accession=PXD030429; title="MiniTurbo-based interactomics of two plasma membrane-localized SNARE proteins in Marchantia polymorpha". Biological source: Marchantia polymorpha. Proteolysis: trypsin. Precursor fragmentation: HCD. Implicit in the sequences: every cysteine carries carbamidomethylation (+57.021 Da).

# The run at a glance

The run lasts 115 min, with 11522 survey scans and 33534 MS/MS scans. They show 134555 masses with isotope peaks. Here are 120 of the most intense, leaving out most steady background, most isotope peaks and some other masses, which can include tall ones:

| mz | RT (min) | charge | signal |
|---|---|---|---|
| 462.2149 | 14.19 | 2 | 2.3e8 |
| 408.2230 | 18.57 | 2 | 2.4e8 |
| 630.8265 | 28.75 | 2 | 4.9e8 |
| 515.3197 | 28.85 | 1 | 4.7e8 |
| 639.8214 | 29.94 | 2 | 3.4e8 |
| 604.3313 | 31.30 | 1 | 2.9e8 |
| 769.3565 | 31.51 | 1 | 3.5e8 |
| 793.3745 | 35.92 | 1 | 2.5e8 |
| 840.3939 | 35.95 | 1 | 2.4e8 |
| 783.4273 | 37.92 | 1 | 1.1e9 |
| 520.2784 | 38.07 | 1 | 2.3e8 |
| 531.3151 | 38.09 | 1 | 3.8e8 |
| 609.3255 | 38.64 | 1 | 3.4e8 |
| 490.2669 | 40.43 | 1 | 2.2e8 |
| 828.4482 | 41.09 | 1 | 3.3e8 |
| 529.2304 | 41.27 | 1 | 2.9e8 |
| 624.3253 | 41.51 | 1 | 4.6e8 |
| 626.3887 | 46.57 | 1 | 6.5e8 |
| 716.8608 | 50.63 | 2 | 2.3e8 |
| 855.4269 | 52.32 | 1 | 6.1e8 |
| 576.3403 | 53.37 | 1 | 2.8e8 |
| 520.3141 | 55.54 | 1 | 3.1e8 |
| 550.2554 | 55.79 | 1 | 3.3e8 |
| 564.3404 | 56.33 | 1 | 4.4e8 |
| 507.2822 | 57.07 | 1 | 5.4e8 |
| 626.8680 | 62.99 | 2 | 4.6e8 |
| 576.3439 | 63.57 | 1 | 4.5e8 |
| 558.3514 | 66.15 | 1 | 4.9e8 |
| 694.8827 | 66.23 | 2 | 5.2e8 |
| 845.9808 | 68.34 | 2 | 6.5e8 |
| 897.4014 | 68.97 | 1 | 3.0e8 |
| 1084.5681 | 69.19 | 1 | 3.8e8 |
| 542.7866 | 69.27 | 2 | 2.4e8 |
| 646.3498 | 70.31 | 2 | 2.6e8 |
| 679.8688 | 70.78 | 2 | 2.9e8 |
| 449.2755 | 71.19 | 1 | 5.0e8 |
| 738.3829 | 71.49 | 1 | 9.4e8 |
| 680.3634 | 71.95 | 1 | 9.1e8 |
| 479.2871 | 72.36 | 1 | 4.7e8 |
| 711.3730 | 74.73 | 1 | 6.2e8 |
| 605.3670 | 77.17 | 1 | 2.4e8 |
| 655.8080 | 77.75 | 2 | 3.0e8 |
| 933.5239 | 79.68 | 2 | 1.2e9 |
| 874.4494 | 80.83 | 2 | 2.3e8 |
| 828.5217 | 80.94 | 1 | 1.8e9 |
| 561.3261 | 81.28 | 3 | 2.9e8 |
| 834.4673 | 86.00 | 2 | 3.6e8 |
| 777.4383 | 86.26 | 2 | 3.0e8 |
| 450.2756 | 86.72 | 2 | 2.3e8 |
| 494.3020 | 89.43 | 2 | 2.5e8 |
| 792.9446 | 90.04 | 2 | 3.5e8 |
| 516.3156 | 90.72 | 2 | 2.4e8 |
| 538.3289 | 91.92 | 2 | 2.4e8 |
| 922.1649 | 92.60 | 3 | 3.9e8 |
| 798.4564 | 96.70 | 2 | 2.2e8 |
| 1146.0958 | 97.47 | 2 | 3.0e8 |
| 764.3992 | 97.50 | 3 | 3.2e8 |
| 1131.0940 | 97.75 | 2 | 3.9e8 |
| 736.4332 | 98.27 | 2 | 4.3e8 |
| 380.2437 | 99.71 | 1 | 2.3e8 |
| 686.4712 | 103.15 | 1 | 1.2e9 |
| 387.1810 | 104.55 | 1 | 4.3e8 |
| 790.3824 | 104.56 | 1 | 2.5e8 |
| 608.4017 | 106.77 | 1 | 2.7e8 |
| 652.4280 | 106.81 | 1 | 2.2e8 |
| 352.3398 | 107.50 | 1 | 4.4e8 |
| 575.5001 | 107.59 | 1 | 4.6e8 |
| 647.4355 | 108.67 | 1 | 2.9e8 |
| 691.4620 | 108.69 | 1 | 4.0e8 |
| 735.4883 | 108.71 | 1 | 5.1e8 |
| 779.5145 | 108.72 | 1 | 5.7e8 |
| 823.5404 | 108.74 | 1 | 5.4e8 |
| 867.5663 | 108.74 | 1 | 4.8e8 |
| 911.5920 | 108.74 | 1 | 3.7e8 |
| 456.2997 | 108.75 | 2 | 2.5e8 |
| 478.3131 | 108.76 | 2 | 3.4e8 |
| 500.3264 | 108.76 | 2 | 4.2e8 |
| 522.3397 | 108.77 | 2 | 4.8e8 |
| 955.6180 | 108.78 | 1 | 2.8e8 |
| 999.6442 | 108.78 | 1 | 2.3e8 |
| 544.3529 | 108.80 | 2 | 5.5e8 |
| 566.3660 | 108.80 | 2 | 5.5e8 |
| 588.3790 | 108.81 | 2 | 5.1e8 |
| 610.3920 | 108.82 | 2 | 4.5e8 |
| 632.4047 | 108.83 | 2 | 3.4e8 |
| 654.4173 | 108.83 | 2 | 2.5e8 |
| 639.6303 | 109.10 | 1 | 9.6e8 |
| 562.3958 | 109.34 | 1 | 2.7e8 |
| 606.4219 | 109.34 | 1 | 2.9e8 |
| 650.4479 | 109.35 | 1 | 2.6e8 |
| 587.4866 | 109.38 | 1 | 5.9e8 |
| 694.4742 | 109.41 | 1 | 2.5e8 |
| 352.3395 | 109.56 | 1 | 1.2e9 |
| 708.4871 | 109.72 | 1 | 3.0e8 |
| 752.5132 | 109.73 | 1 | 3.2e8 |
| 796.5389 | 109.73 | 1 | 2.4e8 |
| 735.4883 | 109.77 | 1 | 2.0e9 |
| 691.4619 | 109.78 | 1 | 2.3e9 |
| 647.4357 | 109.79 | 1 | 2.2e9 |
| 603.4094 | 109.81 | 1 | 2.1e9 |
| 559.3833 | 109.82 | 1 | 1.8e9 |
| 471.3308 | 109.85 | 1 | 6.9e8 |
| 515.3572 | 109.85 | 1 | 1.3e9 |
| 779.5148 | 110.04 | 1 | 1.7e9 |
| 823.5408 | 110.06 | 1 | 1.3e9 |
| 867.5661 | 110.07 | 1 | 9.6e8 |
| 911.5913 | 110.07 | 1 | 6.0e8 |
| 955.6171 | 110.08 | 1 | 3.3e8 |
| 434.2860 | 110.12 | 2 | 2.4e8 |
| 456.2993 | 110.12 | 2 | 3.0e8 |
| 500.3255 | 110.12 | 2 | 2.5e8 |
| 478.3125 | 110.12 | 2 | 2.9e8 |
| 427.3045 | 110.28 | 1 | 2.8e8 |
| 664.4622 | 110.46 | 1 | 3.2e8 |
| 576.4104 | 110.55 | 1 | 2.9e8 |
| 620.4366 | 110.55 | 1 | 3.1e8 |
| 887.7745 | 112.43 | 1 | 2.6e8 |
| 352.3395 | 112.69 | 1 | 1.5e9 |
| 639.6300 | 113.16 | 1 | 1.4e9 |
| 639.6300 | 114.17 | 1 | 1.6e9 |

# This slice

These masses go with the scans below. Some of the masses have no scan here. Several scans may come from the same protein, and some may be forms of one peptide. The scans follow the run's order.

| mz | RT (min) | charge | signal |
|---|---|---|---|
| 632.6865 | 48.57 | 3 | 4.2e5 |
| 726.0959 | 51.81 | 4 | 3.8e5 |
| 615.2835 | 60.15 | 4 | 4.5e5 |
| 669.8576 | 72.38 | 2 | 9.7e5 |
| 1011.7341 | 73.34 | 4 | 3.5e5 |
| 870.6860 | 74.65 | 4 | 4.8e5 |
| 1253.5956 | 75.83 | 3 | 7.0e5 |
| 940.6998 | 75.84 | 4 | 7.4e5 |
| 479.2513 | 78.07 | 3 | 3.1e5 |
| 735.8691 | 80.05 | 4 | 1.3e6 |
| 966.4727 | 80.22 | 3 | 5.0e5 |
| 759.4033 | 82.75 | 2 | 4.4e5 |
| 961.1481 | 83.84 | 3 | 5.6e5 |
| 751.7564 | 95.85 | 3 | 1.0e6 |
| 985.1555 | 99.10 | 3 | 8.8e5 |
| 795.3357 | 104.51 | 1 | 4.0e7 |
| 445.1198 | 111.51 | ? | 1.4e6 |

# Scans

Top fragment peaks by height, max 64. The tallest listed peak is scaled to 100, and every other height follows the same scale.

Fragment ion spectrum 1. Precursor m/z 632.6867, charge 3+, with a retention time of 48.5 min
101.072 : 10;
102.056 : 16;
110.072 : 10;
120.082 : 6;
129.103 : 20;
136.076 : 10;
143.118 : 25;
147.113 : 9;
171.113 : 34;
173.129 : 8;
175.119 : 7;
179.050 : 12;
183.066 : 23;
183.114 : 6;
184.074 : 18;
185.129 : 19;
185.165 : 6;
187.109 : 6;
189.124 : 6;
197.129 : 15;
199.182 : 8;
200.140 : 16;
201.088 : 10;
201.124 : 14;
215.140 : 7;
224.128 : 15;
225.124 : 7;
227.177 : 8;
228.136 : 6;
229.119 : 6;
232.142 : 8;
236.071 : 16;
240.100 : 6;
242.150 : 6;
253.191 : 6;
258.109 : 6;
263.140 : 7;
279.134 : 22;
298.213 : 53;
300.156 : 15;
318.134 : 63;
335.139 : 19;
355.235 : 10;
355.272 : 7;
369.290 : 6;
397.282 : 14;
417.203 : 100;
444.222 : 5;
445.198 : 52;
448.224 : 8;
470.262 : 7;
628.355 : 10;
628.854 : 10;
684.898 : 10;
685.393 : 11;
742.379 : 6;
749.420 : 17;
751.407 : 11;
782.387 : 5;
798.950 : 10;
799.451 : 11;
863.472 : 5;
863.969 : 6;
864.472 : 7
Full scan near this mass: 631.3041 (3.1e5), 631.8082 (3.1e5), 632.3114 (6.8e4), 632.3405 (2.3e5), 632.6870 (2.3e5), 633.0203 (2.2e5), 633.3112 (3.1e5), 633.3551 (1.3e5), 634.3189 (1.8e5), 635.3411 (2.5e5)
Peptide call: VAEVELAADAGEKAPVAKK (confidence 0.90)
Protein: proline--tRNA ligase (AXG93_4448s1320, A0A176VDQ2)
Labelled peaks: {"immonium E": 102.06, "y1-H2O": 129.10, "a2": 143.12, "y1": 147.11, "b2": 171.11, "b3": 300.16, "y13 2+": 628.36, "y13 2+ isotope": 628.85, "y14 2+": 684.90, "y15 2+": 749.42, "y16 2+": 798.95, "y16 2+ isotope": 799.45, "y17 2+": 863.47, "y17 2+ isotope": 863.97, "y17 2+ 2nd isotope": 864.47}

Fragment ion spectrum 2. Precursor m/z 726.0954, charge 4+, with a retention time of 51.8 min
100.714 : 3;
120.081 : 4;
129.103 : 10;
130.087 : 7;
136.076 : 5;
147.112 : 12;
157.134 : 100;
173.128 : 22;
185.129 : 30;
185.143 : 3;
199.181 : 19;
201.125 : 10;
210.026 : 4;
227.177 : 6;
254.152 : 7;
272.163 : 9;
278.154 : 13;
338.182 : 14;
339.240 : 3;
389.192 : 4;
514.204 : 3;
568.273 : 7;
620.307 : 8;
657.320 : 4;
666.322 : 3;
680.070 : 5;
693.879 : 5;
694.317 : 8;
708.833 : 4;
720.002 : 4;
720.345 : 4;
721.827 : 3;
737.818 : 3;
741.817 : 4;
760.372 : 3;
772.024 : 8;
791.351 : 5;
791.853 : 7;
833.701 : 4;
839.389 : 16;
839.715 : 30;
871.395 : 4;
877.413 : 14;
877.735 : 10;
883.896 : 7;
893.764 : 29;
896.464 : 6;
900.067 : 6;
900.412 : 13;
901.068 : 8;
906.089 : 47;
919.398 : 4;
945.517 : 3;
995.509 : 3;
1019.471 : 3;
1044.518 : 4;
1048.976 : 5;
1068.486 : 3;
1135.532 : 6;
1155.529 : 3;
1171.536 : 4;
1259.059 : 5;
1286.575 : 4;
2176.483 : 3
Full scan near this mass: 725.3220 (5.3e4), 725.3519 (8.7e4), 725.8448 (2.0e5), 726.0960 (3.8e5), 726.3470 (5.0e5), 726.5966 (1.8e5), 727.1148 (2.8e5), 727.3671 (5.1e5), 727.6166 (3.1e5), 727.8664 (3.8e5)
Peptide call: AISISDNGDRHFLSHDANSKDVNEMK selected as M+1 (confidence 0.70); or AISISDN[+0.9840]GDRHFLSHDANSKDVNEMK (confidence 0.15)
The 1 Da shift has two readings: isotope or deamidation.
Protein: MSP domain-containing protein (AXG93_3005s1240, A0A176WLE5)
Labelled peaks for the leading candidate: {"immonium F": 120.08, "y1-H2O": 129.10, "y1-NH3": 130.09, "y1": 147.11, "a2": 157.13, "int(IS-CO)": 173.13, "b2": 185.13, "int(IS)": 201.13, "b3-H2O": 254.15, "b3": 272.16, "y2": 278.15, "int(LSH)": 338.18, "y3-H2O": 389.19, "y10 2+": 568.27, "y5": 620.31, "b12 2+": 657.32, "y12 2+": 694.32, "y13 2+": 737.82, "y20 3+": 772.02, "y22 3+": 839.39, "y24 3+": 906.09, "b19 2+": 1019.47, "y10": 1135.53}

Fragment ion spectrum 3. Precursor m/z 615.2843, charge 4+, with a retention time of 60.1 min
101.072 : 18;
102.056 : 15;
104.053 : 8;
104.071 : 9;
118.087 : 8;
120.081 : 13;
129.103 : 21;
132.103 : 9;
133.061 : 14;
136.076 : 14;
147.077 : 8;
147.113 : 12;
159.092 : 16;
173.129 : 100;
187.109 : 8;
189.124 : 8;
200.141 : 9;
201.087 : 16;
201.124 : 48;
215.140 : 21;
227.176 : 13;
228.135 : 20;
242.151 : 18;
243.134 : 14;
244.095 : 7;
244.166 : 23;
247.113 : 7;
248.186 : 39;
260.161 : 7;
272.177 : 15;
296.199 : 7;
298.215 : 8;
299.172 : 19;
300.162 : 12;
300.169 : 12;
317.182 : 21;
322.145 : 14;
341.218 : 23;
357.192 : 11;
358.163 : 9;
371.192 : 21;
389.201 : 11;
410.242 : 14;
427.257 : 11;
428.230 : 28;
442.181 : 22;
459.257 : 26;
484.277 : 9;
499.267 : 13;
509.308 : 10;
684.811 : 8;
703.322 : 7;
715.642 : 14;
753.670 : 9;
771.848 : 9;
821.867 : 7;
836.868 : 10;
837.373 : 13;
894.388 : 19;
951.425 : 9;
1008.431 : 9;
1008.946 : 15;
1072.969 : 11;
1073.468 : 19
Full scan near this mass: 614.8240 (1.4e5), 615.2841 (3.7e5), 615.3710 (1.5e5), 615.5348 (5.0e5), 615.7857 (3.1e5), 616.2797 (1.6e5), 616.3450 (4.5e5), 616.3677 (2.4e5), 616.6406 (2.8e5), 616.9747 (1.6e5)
Peptide call: LSIEDIDMTDRHGNSADEPSQK (confidence 0.90)
Protein: CBM20 domain-containing protein (Mp_7g15630, A0AAF6C015)
Labelled peaks: {"immonium Q": 101.07, "immonium E": 102.06, "immonium M": 104.05, "y1-H2O": 129.10, "y1": 147.11, "a2": 173.13, "b2": 201.12, "b3-H2O": 296.20, "int(IED)": 358.16, "y4": 459.26, "y6": 703.32, "y19 3+": 715.64, "y15 2+": 836.87, "y15 2+ isotope": 837.37, "y16 2+": 894.39, "y18 2+": 1008.43, "y19 2+": 1072.97, "y19 2+ isotope": 1073.47}

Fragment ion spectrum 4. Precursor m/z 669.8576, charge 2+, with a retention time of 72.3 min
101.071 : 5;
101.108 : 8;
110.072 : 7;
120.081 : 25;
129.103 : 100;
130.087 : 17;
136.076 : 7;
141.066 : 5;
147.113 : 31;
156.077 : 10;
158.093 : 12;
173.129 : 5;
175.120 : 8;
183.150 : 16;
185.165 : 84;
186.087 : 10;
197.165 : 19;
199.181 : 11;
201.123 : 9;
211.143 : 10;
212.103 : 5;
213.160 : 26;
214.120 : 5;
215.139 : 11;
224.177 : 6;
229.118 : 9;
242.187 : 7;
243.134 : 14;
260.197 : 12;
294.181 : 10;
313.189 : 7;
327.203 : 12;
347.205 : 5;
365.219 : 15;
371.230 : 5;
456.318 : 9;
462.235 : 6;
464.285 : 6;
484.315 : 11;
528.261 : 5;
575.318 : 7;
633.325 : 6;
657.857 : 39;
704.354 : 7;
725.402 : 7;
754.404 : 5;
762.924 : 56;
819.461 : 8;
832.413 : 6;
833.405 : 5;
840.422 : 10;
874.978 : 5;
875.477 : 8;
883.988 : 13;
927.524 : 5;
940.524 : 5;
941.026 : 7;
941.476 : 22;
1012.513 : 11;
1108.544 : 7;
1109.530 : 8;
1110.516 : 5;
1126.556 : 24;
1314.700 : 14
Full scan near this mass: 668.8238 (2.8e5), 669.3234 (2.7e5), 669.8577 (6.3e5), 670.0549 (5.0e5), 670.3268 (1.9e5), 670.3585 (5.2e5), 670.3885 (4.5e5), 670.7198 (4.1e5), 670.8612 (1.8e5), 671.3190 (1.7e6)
Peptide call: LVNATDNFVAFK (confidence 0.99)
Protein: MSP domain-containing protein (AXG93_3005s1240, A0A176WLE5)
Labelled peaks: {"immonium K": 101.11, "immonium F": 120.08, "y1-H2O": 129.10, "y1-NH3": 130.09, "y1": 147.11, "a2": 185.17, "b2": 213.16, "y2": 294.18, "b3": 327.20, "y3": 365.22, "y8-H2O 2+": 462.24, "y4": 464.29, "y6": 725.40, "y7": 840.42, "y8": 941.48, "y9": 1012.51, "y10-H2O": 1108.54, "y10-NH3": 1109.53, "y10": 1126.56}

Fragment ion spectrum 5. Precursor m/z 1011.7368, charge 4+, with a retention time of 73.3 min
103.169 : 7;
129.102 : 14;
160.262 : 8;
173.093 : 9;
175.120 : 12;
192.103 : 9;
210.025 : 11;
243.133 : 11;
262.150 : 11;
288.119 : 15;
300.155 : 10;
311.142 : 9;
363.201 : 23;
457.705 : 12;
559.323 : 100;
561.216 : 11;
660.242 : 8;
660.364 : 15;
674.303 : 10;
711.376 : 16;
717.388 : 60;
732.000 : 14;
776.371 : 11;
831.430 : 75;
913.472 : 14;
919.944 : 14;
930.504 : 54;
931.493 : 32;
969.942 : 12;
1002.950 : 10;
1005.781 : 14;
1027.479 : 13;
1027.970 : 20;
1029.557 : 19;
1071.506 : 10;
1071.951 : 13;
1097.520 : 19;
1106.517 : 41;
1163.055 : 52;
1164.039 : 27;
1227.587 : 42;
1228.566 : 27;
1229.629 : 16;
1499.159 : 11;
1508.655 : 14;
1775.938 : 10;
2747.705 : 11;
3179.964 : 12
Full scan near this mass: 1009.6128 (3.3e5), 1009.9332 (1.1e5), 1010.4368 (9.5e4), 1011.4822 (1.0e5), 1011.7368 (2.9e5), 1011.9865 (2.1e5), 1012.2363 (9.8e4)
Peptide call: ERGVLSQEVAEASNHETTDSALEGSSEAEVVNGTPVTSR selected as M+1 (confidence 0.90)
Protein: CBM20 domain-containing protein (Mp_7g15630, A0AAF6C015)
Labelled peaks: {"y1": 175.12, "int(LE)": 243.13, "y2": 262.15, "int(EAS)": 288.12, "int(EVA)": 300.16, "y3": 363.20, "y5": 559.32, "y6": 660.36, "y7": 717.39, "y8": 831.43, "y9-NH3": 913.47, "y9": 930.50, "b18 2+": 969.94, "b19 2+": 1027.48, "y10": 1029.56, "b31 3+": 1071.51, "b21-H2O 2+": 1097.52, "b21 2+": 1106.52, "b22 2+": 1163.06, "b23 2+": 1227.59, "y12": 1229.63, "b29-NH3 2+": 1499.16}

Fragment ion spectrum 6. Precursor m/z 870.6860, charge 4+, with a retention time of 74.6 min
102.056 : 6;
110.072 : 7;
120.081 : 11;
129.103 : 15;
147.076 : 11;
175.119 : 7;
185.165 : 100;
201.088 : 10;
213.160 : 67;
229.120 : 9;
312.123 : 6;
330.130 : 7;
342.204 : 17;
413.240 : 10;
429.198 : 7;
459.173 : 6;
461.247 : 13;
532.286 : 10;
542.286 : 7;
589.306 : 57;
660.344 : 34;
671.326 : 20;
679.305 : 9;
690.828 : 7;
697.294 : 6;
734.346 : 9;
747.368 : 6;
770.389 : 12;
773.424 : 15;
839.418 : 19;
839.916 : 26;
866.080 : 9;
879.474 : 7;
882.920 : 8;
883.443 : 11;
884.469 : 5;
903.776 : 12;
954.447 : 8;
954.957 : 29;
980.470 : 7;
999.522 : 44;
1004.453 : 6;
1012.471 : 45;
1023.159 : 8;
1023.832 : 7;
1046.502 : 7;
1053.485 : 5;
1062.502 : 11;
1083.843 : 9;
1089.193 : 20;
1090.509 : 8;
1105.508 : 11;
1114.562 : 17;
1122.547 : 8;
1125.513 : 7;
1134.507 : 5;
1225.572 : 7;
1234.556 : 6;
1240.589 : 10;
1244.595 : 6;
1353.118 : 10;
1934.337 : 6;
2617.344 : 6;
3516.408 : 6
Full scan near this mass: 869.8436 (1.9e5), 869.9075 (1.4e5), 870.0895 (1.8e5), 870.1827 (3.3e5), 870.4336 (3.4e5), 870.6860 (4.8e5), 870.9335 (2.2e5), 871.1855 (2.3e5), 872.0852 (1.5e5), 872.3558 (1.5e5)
Peptide call: IVEAEEVLKEQSVDGSSPISHEDPEIAGAAQSR selected as M+2 (confidence 0.80); or IVEAEEVLKEQ[+0.9840]SVDGSSPISHEDPEIAGAAQSR selected as M+1 (confidence 0.20)
The 1 Da shift has two readings: isotope or deamidation.
Protein: CBM20 domain-containing protein (Mp_7g15630, A0AAF6C015)
Labelled peaks for the leading candidate: {"immonium E": 102.06, "immonium H": 110.07, "y1": 175.12, "a2": 185.17, "int(EA)": 201.09, "b2": 213.16, "int(VE)": 229.12, "int(EAE)": 330.13, "b3": 342.20, "b4": 413.24, "int(VEAE)": 429.20, "int(EAEE)": 459.17, "y4": 461.25, "y5": 532.29, "b5": 542.29, "y6": 589.31, "y7": 660.34, "b6": 671.33, "int(PISHED)": 679.31, "y13 2+": 690.83, "y14 2+": 734.35, "b7": 770.39, "y8": 773.42, "y16 2+": 839.42, "y16 2+ isotope": 839.92, "y17 2+": 882.92, "y9-H2O": 884.47, "y19 2+": 954.96, "y10": 999.52, "y20 2+": 1012.47, "y21-NH3 2+": 1053.49, "y31 3+": 1089.19, "y22 2+": 1105.51, "y11": 1114.56, "y12-H2O": 1225.57, "b25 2+": 1353.12}

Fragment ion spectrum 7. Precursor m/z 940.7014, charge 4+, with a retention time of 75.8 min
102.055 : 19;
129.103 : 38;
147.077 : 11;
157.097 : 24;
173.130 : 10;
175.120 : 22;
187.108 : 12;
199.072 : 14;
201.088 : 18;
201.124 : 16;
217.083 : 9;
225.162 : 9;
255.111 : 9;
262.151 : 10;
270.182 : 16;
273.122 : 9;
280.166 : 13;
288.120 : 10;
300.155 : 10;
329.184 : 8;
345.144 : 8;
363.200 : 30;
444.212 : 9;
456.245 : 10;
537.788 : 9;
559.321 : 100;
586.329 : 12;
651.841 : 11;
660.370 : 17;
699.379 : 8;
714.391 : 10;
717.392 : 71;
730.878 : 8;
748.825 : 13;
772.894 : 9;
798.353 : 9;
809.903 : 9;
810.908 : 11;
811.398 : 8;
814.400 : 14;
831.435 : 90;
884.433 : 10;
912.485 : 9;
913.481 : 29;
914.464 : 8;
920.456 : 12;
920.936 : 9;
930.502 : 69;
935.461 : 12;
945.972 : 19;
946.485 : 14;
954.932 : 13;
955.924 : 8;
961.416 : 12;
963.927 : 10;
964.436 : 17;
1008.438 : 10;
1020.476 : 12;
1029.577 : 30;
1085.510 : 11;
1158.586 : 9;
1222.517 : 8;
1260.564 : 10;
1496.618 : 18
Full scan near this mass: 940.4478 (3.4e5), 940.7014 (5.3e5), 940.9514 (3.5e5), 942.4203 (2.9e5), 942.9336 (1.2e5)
Peptide call: GVLSQEVAEASNHETTDSALEGSSEAEVVNGTPVTSR selected as M+2 (confidence 0.85); or none of these (confidence 0.15)
Protein: CBM20 domain-containing protein (Mp_7g15630, A0AAF6C015)
Labelled peaks: {"immonium E": 102.06, "a2": 129.10, "b2": 157.10, "int(LS-CO)": 173.13, "y1": 175.12, "int(TD-H2O)": 199.07, "int(AE)": 201.09, "int(LS)": 201.12, "int(TD)": 217.08, "int(ASN-H2O)": 255.11, "y2": 262.15, "b3": 270.18, "int(ASN)": 273.12, "y5 2+": 280.17, "int(EAS)": 288.12, "int(EVA)": 300.16, "int(LSQ)": 329.18, "int(SQE)": 345.14, "y3": 363.20, "int(SQEV)": 444.21, "y5": 559.32, "y6": 660.37, "y7-H2O": 699.38, "y7": 717.39, "y8-NH3": 814.40, "y8": 831.44, "y9-H2O": 912.49, "y9-NH3": 913.48, "y9": 930.50, "b19-H2O 2+": 954.93, "b20 2+": 1020.48, "y10": 1029.58}

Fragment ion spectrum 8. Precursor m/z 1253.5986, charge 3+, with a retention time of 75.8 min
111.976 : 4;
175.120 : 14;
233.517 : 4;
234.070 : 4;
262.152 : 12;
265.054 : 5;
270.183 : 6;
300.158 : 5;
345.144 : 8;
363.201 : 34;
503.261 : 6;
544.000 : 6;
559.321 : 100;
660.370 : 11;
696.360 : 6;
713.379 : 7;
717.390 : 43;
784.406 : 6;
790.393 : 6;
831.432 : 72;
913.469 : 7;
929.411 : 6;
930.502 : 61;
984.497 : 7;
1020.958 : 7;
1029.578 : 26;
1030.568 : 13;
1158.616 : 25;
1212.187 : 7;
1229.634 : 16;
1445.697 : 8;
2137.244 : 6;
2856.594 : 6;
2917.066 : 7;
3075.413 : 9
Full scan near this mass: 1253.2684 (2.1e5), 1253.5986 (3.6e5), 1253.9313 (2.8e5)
Peptide call: GVLSQEVAEASNHETTDSALEGSSEAEVVNGTPVTSR selected as M+1 (confidence 0.85); or none of these (confidence 0.15)
Protein: CBM20 domain-containing protein (Mp_7g15630, A0AAF6C015)
Labelled peaks: {"y1": 175.12, "y2": 262.15, "b3": 270.18, "int(EVA)": 300.16, "int(SQE)": 345.14, "y3": 363.20, "y5": 559.32, "y6": 660.37, "b7-NH3": 696.36, "b7": 713.38, "y7": 717.39, "b8": 784.41, "y8": 831.43, "b9": 913.47, "y9": 930.50, "b10": 984.50, "y10": 1029.58, "y11": 1158.62, "y12": 1229.63, "y14": 1445.70}

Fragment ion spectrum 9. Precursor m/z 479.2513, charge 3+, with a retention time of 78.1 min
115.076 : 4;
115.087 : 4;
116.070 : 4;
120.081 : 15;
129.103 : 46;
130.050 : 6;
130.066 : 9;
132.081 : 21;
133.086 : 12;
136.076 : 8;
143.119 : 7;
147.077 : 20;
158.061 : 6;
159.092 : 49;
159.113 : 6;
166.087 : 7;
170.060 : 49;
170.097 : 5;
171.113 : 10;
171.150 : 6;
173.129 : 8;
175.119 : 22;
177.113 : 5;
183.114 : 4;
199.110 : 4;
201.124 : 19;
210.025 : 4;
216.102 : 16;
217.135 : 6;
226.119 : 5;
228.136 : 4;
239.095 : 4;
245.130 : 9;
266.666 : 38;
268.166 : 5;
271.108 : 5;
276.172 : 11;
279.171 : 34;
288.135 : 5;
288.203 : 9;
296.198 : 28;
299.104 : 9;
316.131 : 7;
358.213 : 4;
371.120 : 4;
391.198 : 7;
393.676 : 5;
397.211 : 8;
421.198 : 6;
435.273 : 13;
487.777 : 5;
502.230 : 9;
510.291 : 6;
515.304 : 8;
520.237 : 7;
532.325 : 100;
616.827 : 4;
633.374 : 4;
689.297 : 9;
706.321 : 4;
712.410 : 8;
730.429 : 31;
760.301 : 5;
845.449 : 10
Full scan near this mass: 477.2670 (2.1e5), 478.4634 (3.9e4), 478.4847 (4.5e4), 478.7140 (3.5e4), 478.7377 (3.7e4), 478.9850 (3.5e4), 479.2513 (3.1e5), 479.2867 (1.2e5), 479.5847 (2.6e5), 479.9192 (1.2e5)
Peptide call: WEFKDPTPFIR (confidence 0.99)
Protein: proline--tRNA ligase (AXG93_4448s1320, A0A176VDQ2)
Labelled peaks: {"immonium F": 120.08, "immonium W": 159.09, "int(PT-CO)": 171.11, "y1": 175.12, "int(PT)": 199.11, "int(PF-CO)": 217.14, "int(PF)": 245.13, "y4 2+": 266.67, "int(FK)": 276.17, "a2": 288.14, "y2": 288.20, "b2": 316.13, "int(PFI)": 358.21, "int(FKD)": 391.20, "b6-NH3 2+": 393.68, "y3": 435.27, "y4-NH3": 515.30, "int(EFKD)": 520.24, "y4": 532.33, "y10-NH3 2+": 616.83, "y5": 633.37, "b5-NH3": 689.30, "b5": 706.32, "y6-H2O": 712.41, "y6": 730.43, "y7": 845.45}

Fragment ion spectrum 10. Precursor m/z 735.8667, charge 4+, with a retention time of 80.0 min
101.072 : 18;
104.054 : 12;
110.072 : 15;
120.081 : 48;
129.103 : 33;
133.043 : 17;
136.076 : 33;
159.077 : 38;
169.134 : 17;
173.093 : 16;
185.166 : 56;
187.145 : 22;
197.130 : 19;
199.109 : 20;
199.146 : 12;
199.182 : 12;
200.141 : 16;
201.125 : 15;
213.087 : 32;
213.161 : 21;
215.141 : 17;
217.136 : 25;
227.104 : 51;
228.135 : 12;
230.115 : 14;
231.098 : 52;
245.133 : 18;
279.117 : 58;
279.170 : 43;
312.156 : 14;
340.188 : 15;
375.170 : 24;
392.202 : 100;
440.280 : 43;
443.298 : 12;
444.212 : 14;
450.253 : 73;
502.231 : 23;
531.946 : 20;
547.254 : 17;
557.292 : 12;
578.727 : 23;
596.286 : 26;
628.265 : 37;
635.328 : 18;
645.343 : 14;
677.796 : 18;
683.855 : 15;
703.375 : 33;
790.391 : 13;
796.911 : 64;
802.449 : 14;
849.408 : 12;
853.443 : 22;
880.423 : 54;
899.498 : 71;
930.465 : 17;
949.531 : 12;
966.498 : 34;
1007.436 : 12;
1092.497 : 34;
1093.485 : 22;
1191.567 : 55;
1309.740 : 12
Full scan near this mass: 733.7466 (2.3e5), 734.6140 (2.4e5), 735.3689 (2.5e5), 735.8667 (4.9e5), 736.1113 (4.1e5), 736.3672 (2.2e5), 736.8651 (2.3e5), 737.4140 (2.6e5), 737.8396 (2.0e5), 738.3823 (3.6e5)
Peptide call: TLCMPFEQPELPEGTVCFSSGKPAKK selected as M+2 (confidence 0.90)
Protein: proline--tRNA ligase (AXG93_4448s1320, A0A176VDQ2)
Labelled peaks: {"immonium Q": 101.07, "immonium M": 104.05, "immonium F": 120.08, "y1-H2O": 129.10, "immonium C(cam)": 133.04, "a2": 187.15, "b2-H2O": 197.13, "b2": 215.14, "b3": 375.17, "y4": 443.30, "y13 2+": 683.86, "y15 2+": 796.91, "y16 2+": 853.44, "y9": 949.53, "y18 2+": 966.50, "b8": 1007.44}

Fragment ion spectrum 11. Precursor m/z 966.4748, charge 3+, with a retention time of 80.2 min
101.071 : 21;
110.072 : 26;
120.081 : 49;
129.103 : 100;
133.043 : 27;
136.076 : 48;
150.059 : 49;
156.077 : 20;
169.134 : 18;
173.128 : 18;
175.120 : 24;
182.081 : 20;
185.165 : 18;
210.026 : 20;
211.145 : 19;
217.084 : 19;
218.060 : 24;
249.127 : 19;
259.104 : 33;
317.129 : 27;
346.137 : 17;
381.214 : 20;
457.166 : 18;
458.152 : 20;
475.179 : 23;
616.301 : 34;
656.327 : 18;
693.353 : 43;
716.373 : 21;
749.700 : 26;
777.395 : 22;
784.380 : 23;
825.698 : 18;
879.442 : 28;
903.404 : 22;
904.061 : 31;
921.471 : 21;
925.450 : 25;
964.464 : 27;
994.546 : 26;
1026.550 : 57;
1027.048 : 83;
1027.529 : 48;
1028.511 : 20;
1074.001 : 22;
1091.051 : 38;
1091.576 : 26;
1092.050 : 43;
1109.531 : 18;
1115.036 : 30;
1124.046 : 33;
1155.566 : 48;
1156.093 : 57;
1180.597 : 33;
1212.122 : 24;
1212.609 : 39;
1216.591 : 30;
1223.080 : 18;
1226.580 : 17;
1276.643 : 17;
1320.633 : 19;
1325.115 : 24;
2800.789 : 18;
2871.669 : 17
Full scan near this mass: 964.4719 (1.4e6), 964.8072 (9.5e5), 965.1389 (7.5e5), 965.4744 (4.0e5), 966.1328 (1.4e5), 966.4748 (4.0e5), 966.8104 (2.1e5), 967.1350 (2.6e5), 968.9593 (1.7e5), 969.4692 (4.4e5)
Peptide call: SGNSELEEPIAVRPTSETVM[+15.9949]YPIFSK (confidence 0.90)
Protein: proline--tRNA ligase (AXG93_4448s1320, A0A176VDQ2)
Labelled peaks: {"immonium F": 120.08, "y1-H2O": 129.10, "immonium Y": 136.08, "b3": 259.10, "b4": 346.14, "y3": 381.21, "b5-H2O": 457.17, "b5-NH3": 458.15, "b5": 475.18, "y16 2+": 921.47, "y18-CH4SO 2+": 994.55, "y18 2+": 1026.55, "y18 2+ isotope": 1027.05, "y19 2+": 1091.05, "b11-H2O": 1109.53, "y20 2+": 1155.57, "y21 2+": 1212.12, "y10-H2O": 1212.61, "b12": 1226.58, "y22 2+": 1276.64}

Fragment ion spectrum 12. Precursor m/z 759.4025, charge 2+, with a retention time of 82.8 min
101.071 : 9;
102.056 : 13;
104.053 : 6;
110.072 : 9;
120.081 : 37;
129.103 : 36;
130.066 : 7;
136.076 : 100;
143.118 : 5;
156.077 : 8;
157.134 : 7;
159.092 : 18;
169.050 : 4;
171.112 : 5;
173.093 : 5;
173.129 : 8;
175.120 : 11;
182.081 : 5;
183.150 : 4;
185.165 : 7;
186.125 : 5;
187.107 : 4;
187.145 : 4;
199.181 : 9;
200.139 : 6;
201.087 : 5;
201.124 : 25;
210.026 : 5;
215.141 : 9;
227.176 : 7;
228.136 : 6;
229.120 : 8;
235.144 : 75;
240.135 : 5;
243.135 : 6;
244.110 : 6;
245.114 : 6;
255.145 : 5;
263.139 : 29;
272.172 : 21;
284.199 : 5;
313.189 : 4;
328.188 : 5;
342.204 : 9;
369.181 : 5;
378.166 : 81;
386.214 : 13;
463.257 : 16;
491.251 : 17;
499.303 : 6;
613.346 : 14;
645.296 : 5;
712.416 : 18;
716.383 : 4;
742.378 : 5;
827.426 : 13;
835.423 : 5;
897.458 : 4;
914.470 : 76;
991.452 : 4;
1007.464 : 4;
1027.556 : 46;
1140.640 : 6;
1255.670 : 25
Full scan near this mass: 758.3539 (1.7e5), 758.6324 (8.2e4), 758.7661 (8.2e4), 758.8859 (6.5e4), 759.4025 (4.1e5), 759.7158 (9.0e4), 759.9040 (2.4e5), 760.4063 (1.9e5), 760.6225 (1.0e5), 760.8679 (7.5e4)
Peptide call: YVDILSDVNLNPR (confidence 0.99)
Protein: CBM20 domain-containing protein (Mp_7g15630, A0AAF6C015)
Labelled peaks: {"immonium Y": 136.08, "int(LS-CO)": 173.13, "y1": 175.12, "int(IL-CO)": 199.18, "int(NL-CO)": 200.14, "int(LS)": 201.12, "int(IL)": 227.18, "int(NL)": 228.14, "int(DI)": 229.12, "a2": 235.14, "y2-NH3": 255.15, "b2": 263.14, "y2": 272.17, "int(VDI)": 328.19, "int(DIL)": 342.20, "b3": 378.17, "y3": 386.21, "a4": 463.26, "b4": 491.25, "y4": 499.30, "y5": 613.35, "y6": 712.42, "y8": 914.47, "y9": 1027.56, "y10": 1140.64, "y11": 1255.67}

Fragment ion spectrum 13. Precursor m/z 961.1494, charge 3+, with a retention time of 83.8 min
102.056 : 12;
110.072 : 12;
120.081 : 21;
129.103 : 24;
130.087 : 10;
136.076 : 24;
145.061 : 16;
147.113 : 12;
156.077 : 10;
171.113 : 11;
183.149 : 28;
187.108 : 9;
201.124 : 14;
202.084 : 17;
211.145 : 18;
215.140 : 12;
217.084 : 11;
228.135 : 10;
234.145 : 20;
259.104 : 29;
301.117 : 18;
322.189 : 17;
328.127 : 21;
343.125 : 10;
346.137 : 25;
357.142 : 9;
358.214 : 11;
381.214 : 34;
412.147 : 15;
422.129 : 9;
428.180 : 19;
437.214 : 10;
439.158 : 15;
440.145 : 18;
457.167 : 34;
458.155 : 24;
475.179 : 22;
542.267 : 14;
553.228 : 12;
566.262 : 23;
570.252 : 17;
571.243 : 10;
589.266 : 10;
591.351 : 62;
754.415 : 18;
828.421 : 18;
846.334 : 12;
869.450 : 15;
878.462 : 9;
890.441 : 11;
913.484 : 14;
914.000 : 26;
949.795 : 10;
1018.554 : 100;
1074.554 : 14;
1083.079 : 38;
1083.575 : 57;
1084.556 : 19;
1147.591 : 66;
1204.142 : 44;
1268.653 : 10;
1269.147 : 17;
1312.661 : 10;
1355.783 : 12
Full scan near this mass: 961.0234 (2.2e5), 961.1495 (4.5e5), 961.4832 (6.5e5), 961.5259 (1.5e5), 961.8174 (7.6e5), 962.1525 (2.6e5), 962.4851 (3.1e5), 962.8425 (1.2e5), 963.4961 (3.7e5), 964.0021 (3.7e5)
Compared with scan 11, the neutral mass is about 15.98 Da lighter. Recurring here: that scan's b3, b4, b5 and y3. Moved by the same mass, divided by the ion's charge: that scan's y16 2+ to 913.48, y18 2+ to 1018.55, y19 2+ to 1083.08, y20 2+ to 1147.59, y21 2+ to 1204.14.
Peptide call: SGNSELEEPIAVRPTSETVMYPIFSK (confidence 0.99)
Protein: proline--tRNA ligase (AXG93_4448s1320, A0A176VDQ2)
Labelled peaks: {"immonium E": 102.06, "immonium F": 120.08, "y1-H2O": 129.10, "y1-NH3": 130.09, "immonium Y": 136.08, "b2": 145.06, "y1": 147.11, "int(AV)": 171.11, "int(PI-CO)": 183.15, "int(TV)": 201.12, "int(NS)": 202.08, "int(PI)": 211.15, "int(SE)": 217.08, "y2": 234.15, "b3": 259.10, "b4-H2O": 328.13, "b4": 346.14, "int(PIF)": 358.21, "y3": 381.21, "b5-H2O": 457.17, "b5-NH3": 458.16, "b5": 475.18, "b6-H2O": 570.25, "b6-NH3": 571.24, "y5": 591.35, "y6": 754.42, "y14 2+": 828.42, "y15-NH3 2+": 869.45, "y16 2+": 913.48, "y18 2+": 1018.55, "y19-NH3 2+": 1074.55, "y19 2+": 1083.08, "y19 2+ isotope": 1083.58, "y20 2+": 1147.59, "y21 2+": 1204.14, "y22 2+": 1268.65, "y22 2+ isotope": 1269.15}

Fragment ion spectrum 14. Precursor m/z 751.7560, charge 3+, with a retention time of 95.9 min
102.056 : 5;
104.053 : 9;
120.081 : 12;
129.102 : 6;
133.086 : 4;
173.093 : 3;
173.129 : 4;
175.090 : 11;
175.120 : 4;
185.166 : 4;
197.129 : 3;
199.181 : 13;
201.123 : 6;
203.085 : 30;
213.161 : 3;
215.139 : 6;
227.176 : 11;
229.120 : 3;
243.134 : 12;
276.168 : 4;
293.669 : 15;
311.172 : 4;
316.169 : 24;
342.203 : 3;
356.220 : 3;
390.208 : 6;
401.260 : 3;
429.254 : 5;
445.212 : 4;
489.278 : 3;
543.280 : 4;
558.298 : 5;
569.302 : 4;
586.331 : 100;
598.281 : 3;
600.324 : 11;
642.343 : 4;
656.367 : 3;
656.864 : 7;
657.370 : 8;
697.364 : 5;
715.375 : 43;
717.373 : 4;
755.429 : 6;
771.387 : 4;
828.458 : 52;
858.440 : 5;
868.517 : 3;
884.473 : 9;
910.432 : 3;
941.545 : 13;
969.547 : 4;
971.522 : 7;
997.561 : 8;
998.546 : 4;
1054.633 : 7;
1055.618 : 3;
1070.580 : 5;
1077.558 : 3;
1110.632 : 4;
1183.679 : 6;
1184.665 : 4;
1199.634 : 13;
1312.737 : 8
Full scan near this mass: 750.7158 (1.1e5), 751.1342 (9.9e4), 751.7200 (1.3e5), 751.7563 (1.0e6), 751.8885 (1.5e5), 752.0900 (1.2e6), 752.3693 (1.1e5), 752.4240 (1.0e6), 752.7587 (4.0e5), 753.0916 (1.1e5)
Peptide call: MAILEDGKLVELLLEPVNTR (confidence 0.99)
Protein: CBM20 domain-containing protein (Mp_7g15630, A0AAF6C015)
Labelled peaks: {"immonium E": 102.06, "immonium M": 104.05, "a2": 175.09, "y1": 175.12, "int(LV-CO)": 185.17, "int(PV)": 197.13, "int(IL-CO)": 199.18, "int(VE-CO)": 201.12, "b2": 203.09, "int(LV)": 213.16, "int(LE-CO)": 215.14, "int(IL)": 227.18, "int(VE)": 229.12, "int(LE)": 243.13, "y2": 276.17, "y5 2+": 293.67, "int(PVN)": 311.17, "b3": 316.17, "int(LVE)": 342.20, "int(ILE)": 356.22, "y3": 390.21, "a4": 401.26, "b4": 429.25, "y4": 489.28, "b5": 558.30, "y5-NH3": 569.30, "y5": 586.33, "b11 2+": 600.32, "b12 2+": 656.86, "b12 2+ isotope": 657.37, "y6-H2O": 697.36, "y6": 715.38, "y7": 828.46, "b8": 858.44, "y8": 941.55, "y17 2+": 969.55, "b9": 971.52, "y9": 1054.63, "b10": 1070.58, "y10": 1183.68, "b11": 1199.63, "b12": 1312.74}

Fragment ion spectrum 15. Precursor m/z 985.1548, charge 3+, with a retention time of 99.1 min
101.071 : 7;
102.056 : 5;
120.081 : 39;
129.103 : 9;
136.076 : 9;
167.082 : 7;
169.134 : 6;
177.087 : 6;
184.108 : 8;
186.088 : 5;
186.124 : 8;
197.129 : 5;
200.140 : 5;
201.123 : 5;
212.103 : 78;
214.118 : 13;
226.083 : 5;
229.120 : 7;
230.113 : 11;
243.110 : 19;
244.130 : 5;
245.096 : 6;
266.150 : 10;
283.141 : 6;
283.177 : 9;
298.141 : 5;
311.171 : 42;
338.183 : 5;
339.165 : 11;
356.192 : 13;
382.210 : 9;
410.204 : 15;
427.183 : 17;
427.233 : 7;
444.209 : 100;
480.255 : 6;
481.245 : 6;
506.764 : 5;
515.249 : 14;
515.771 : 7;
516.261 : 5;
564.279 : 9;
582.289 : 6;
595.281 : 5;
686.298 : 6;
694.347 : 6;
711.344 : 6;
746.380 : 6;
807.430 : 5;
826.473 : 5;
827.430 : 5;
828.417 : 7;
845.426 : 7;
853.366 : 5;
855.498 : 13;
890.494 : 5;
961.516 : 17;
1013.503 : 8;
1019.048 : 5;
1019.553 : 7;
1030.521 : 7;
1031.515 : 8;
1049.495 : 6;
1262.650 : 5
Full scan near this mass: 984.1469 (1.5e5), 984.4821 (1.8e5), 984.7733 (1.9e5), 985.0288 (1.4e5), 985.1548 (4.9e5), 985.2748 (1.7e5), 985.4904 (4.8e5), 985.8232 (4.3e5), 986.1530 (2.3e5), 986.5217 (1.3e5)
Peptide call: HISSVNNCANSRYIVTSRSLEYLNR (confidence 0.25); or VPQGTM[+15.9949]LEYKYFVEAGGADEFSVDRK selected as M+1 (confidence 0.15); or none of these (confidence 0.60)
The evidence is split between these peptides.
Labelled peaks for the leading candidate: {"immonium E": 102.06, "immonium Y": 136.08, "b3": 338.18, "y5-NH3 2+": 339.17, "y5": 694.35, "y6": 807.43, "b18 2+": 1030.52}

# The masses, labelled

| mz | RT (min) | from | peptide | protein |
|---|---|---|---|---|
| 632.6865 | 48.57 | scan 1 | VAEVELAADAGEKAPVAKK | proline--tRNA ligase (A0A176VDQ2) |
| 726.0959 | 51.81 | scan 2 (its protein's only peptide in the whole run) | AISISDNGDRHFLSHDANSKDVNEMK selected as M+1 (uncertain) | MSP domain-containing protein (A0A176WLE5) (rests on one peptide) |
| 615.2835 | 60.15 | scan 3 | LSIEDIDMTDRHGNSADEPSQK | CBM20 domain-containing protein (A0AAF6C015) |
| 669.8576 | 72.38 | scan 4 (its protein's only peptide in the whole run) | LVNATDNFVAFK | MSP domain-containing protein (A0A176WLE5) (rests on one peptide) |
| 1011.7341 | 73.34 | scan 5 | ERGVLSQEVAEASNHETTDSALEGSSEAEVVNGTPVTSR selected as M+1 | CBM20 domain-containing protein (A0AAF6C015) |
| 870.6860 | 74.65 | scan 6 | IVEAEEVLKEQSVDGSSPISHEDPEIAGAAQSR selected as M+2 (uncertain) | CBM20 domain-containing protein (A0AAF6C015) |
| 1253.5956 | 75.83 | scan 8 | GVLSQEVAEASNHETTDSALEGSSEAEVVNGTPVTSR selected as M+1 | CBM20 domain-containing protein (A0AAF6C015) |
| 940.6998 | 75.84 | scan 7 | GVLSQEVAEASNHETTDSALEGSSEAEVVNGTPVTSR selected as M+2 | CBM20 domain-containing protein (A0AAF6C015) |
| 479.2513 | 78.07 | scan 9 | WEFKDPTPFIR | proline--tRNA ligase (A0A176VDQ2) |
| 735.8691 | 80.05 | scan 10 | TLCMPFEQPELPEGTVCFSSGKPAKK selected as M+2 | proline--tRNA ligase (A0A176VDQ2) |
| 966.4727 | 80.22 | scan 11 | SGNSELEEPIAVRPTSETVM[+15.9949]YPIFSK | proline--tRNA ligase (A0A176VDQ2) |
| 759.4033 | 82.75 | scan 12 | YVDILSDVNLNPR | CBM20 domain-containing protein (A0AAF6C015) |
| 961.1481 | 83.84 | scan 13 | SGNSELEEPIAVRPTSETVMYPIFSK | proline--tRNA ligase (A0A176VDQ2) |
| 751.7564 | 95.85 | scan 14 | MAILEDGKLVELLLEPVNTR | CBM20 domain-containing protein (A0AAF6C015) |
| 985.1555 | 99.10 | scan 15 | HISSVNNCANSRYIVTSRSLEYLNR (only a guess) | - |
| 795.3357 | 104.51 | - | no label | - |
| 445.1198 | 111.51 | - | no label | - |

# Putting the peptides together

- Scans 1, 9, 10, 11 and 13: 4 peptides of proline--tRNA ligase (AXG93_4448s1320, A0A176VDQ2). These scans cover residues 8-26, 149-174, 195-205 and 507-532 of its 540 residues.
- Scans 2 and 4: 2 peptides of MSP domain-containing protein (AXG93_3005s1240, A0A176WLE5). These scans cover residues 31-42 and 148-173 of its 253 residues.
- Scans 3, 5, 6, 7, 8, 12 and 14: 6 peptides of CBM20 domain-containing protein (Mp_7g15630, A0AAF6C015). These scans cover residues 208-240, 288-348, 351-363 and 765-784 of its 1428 residues.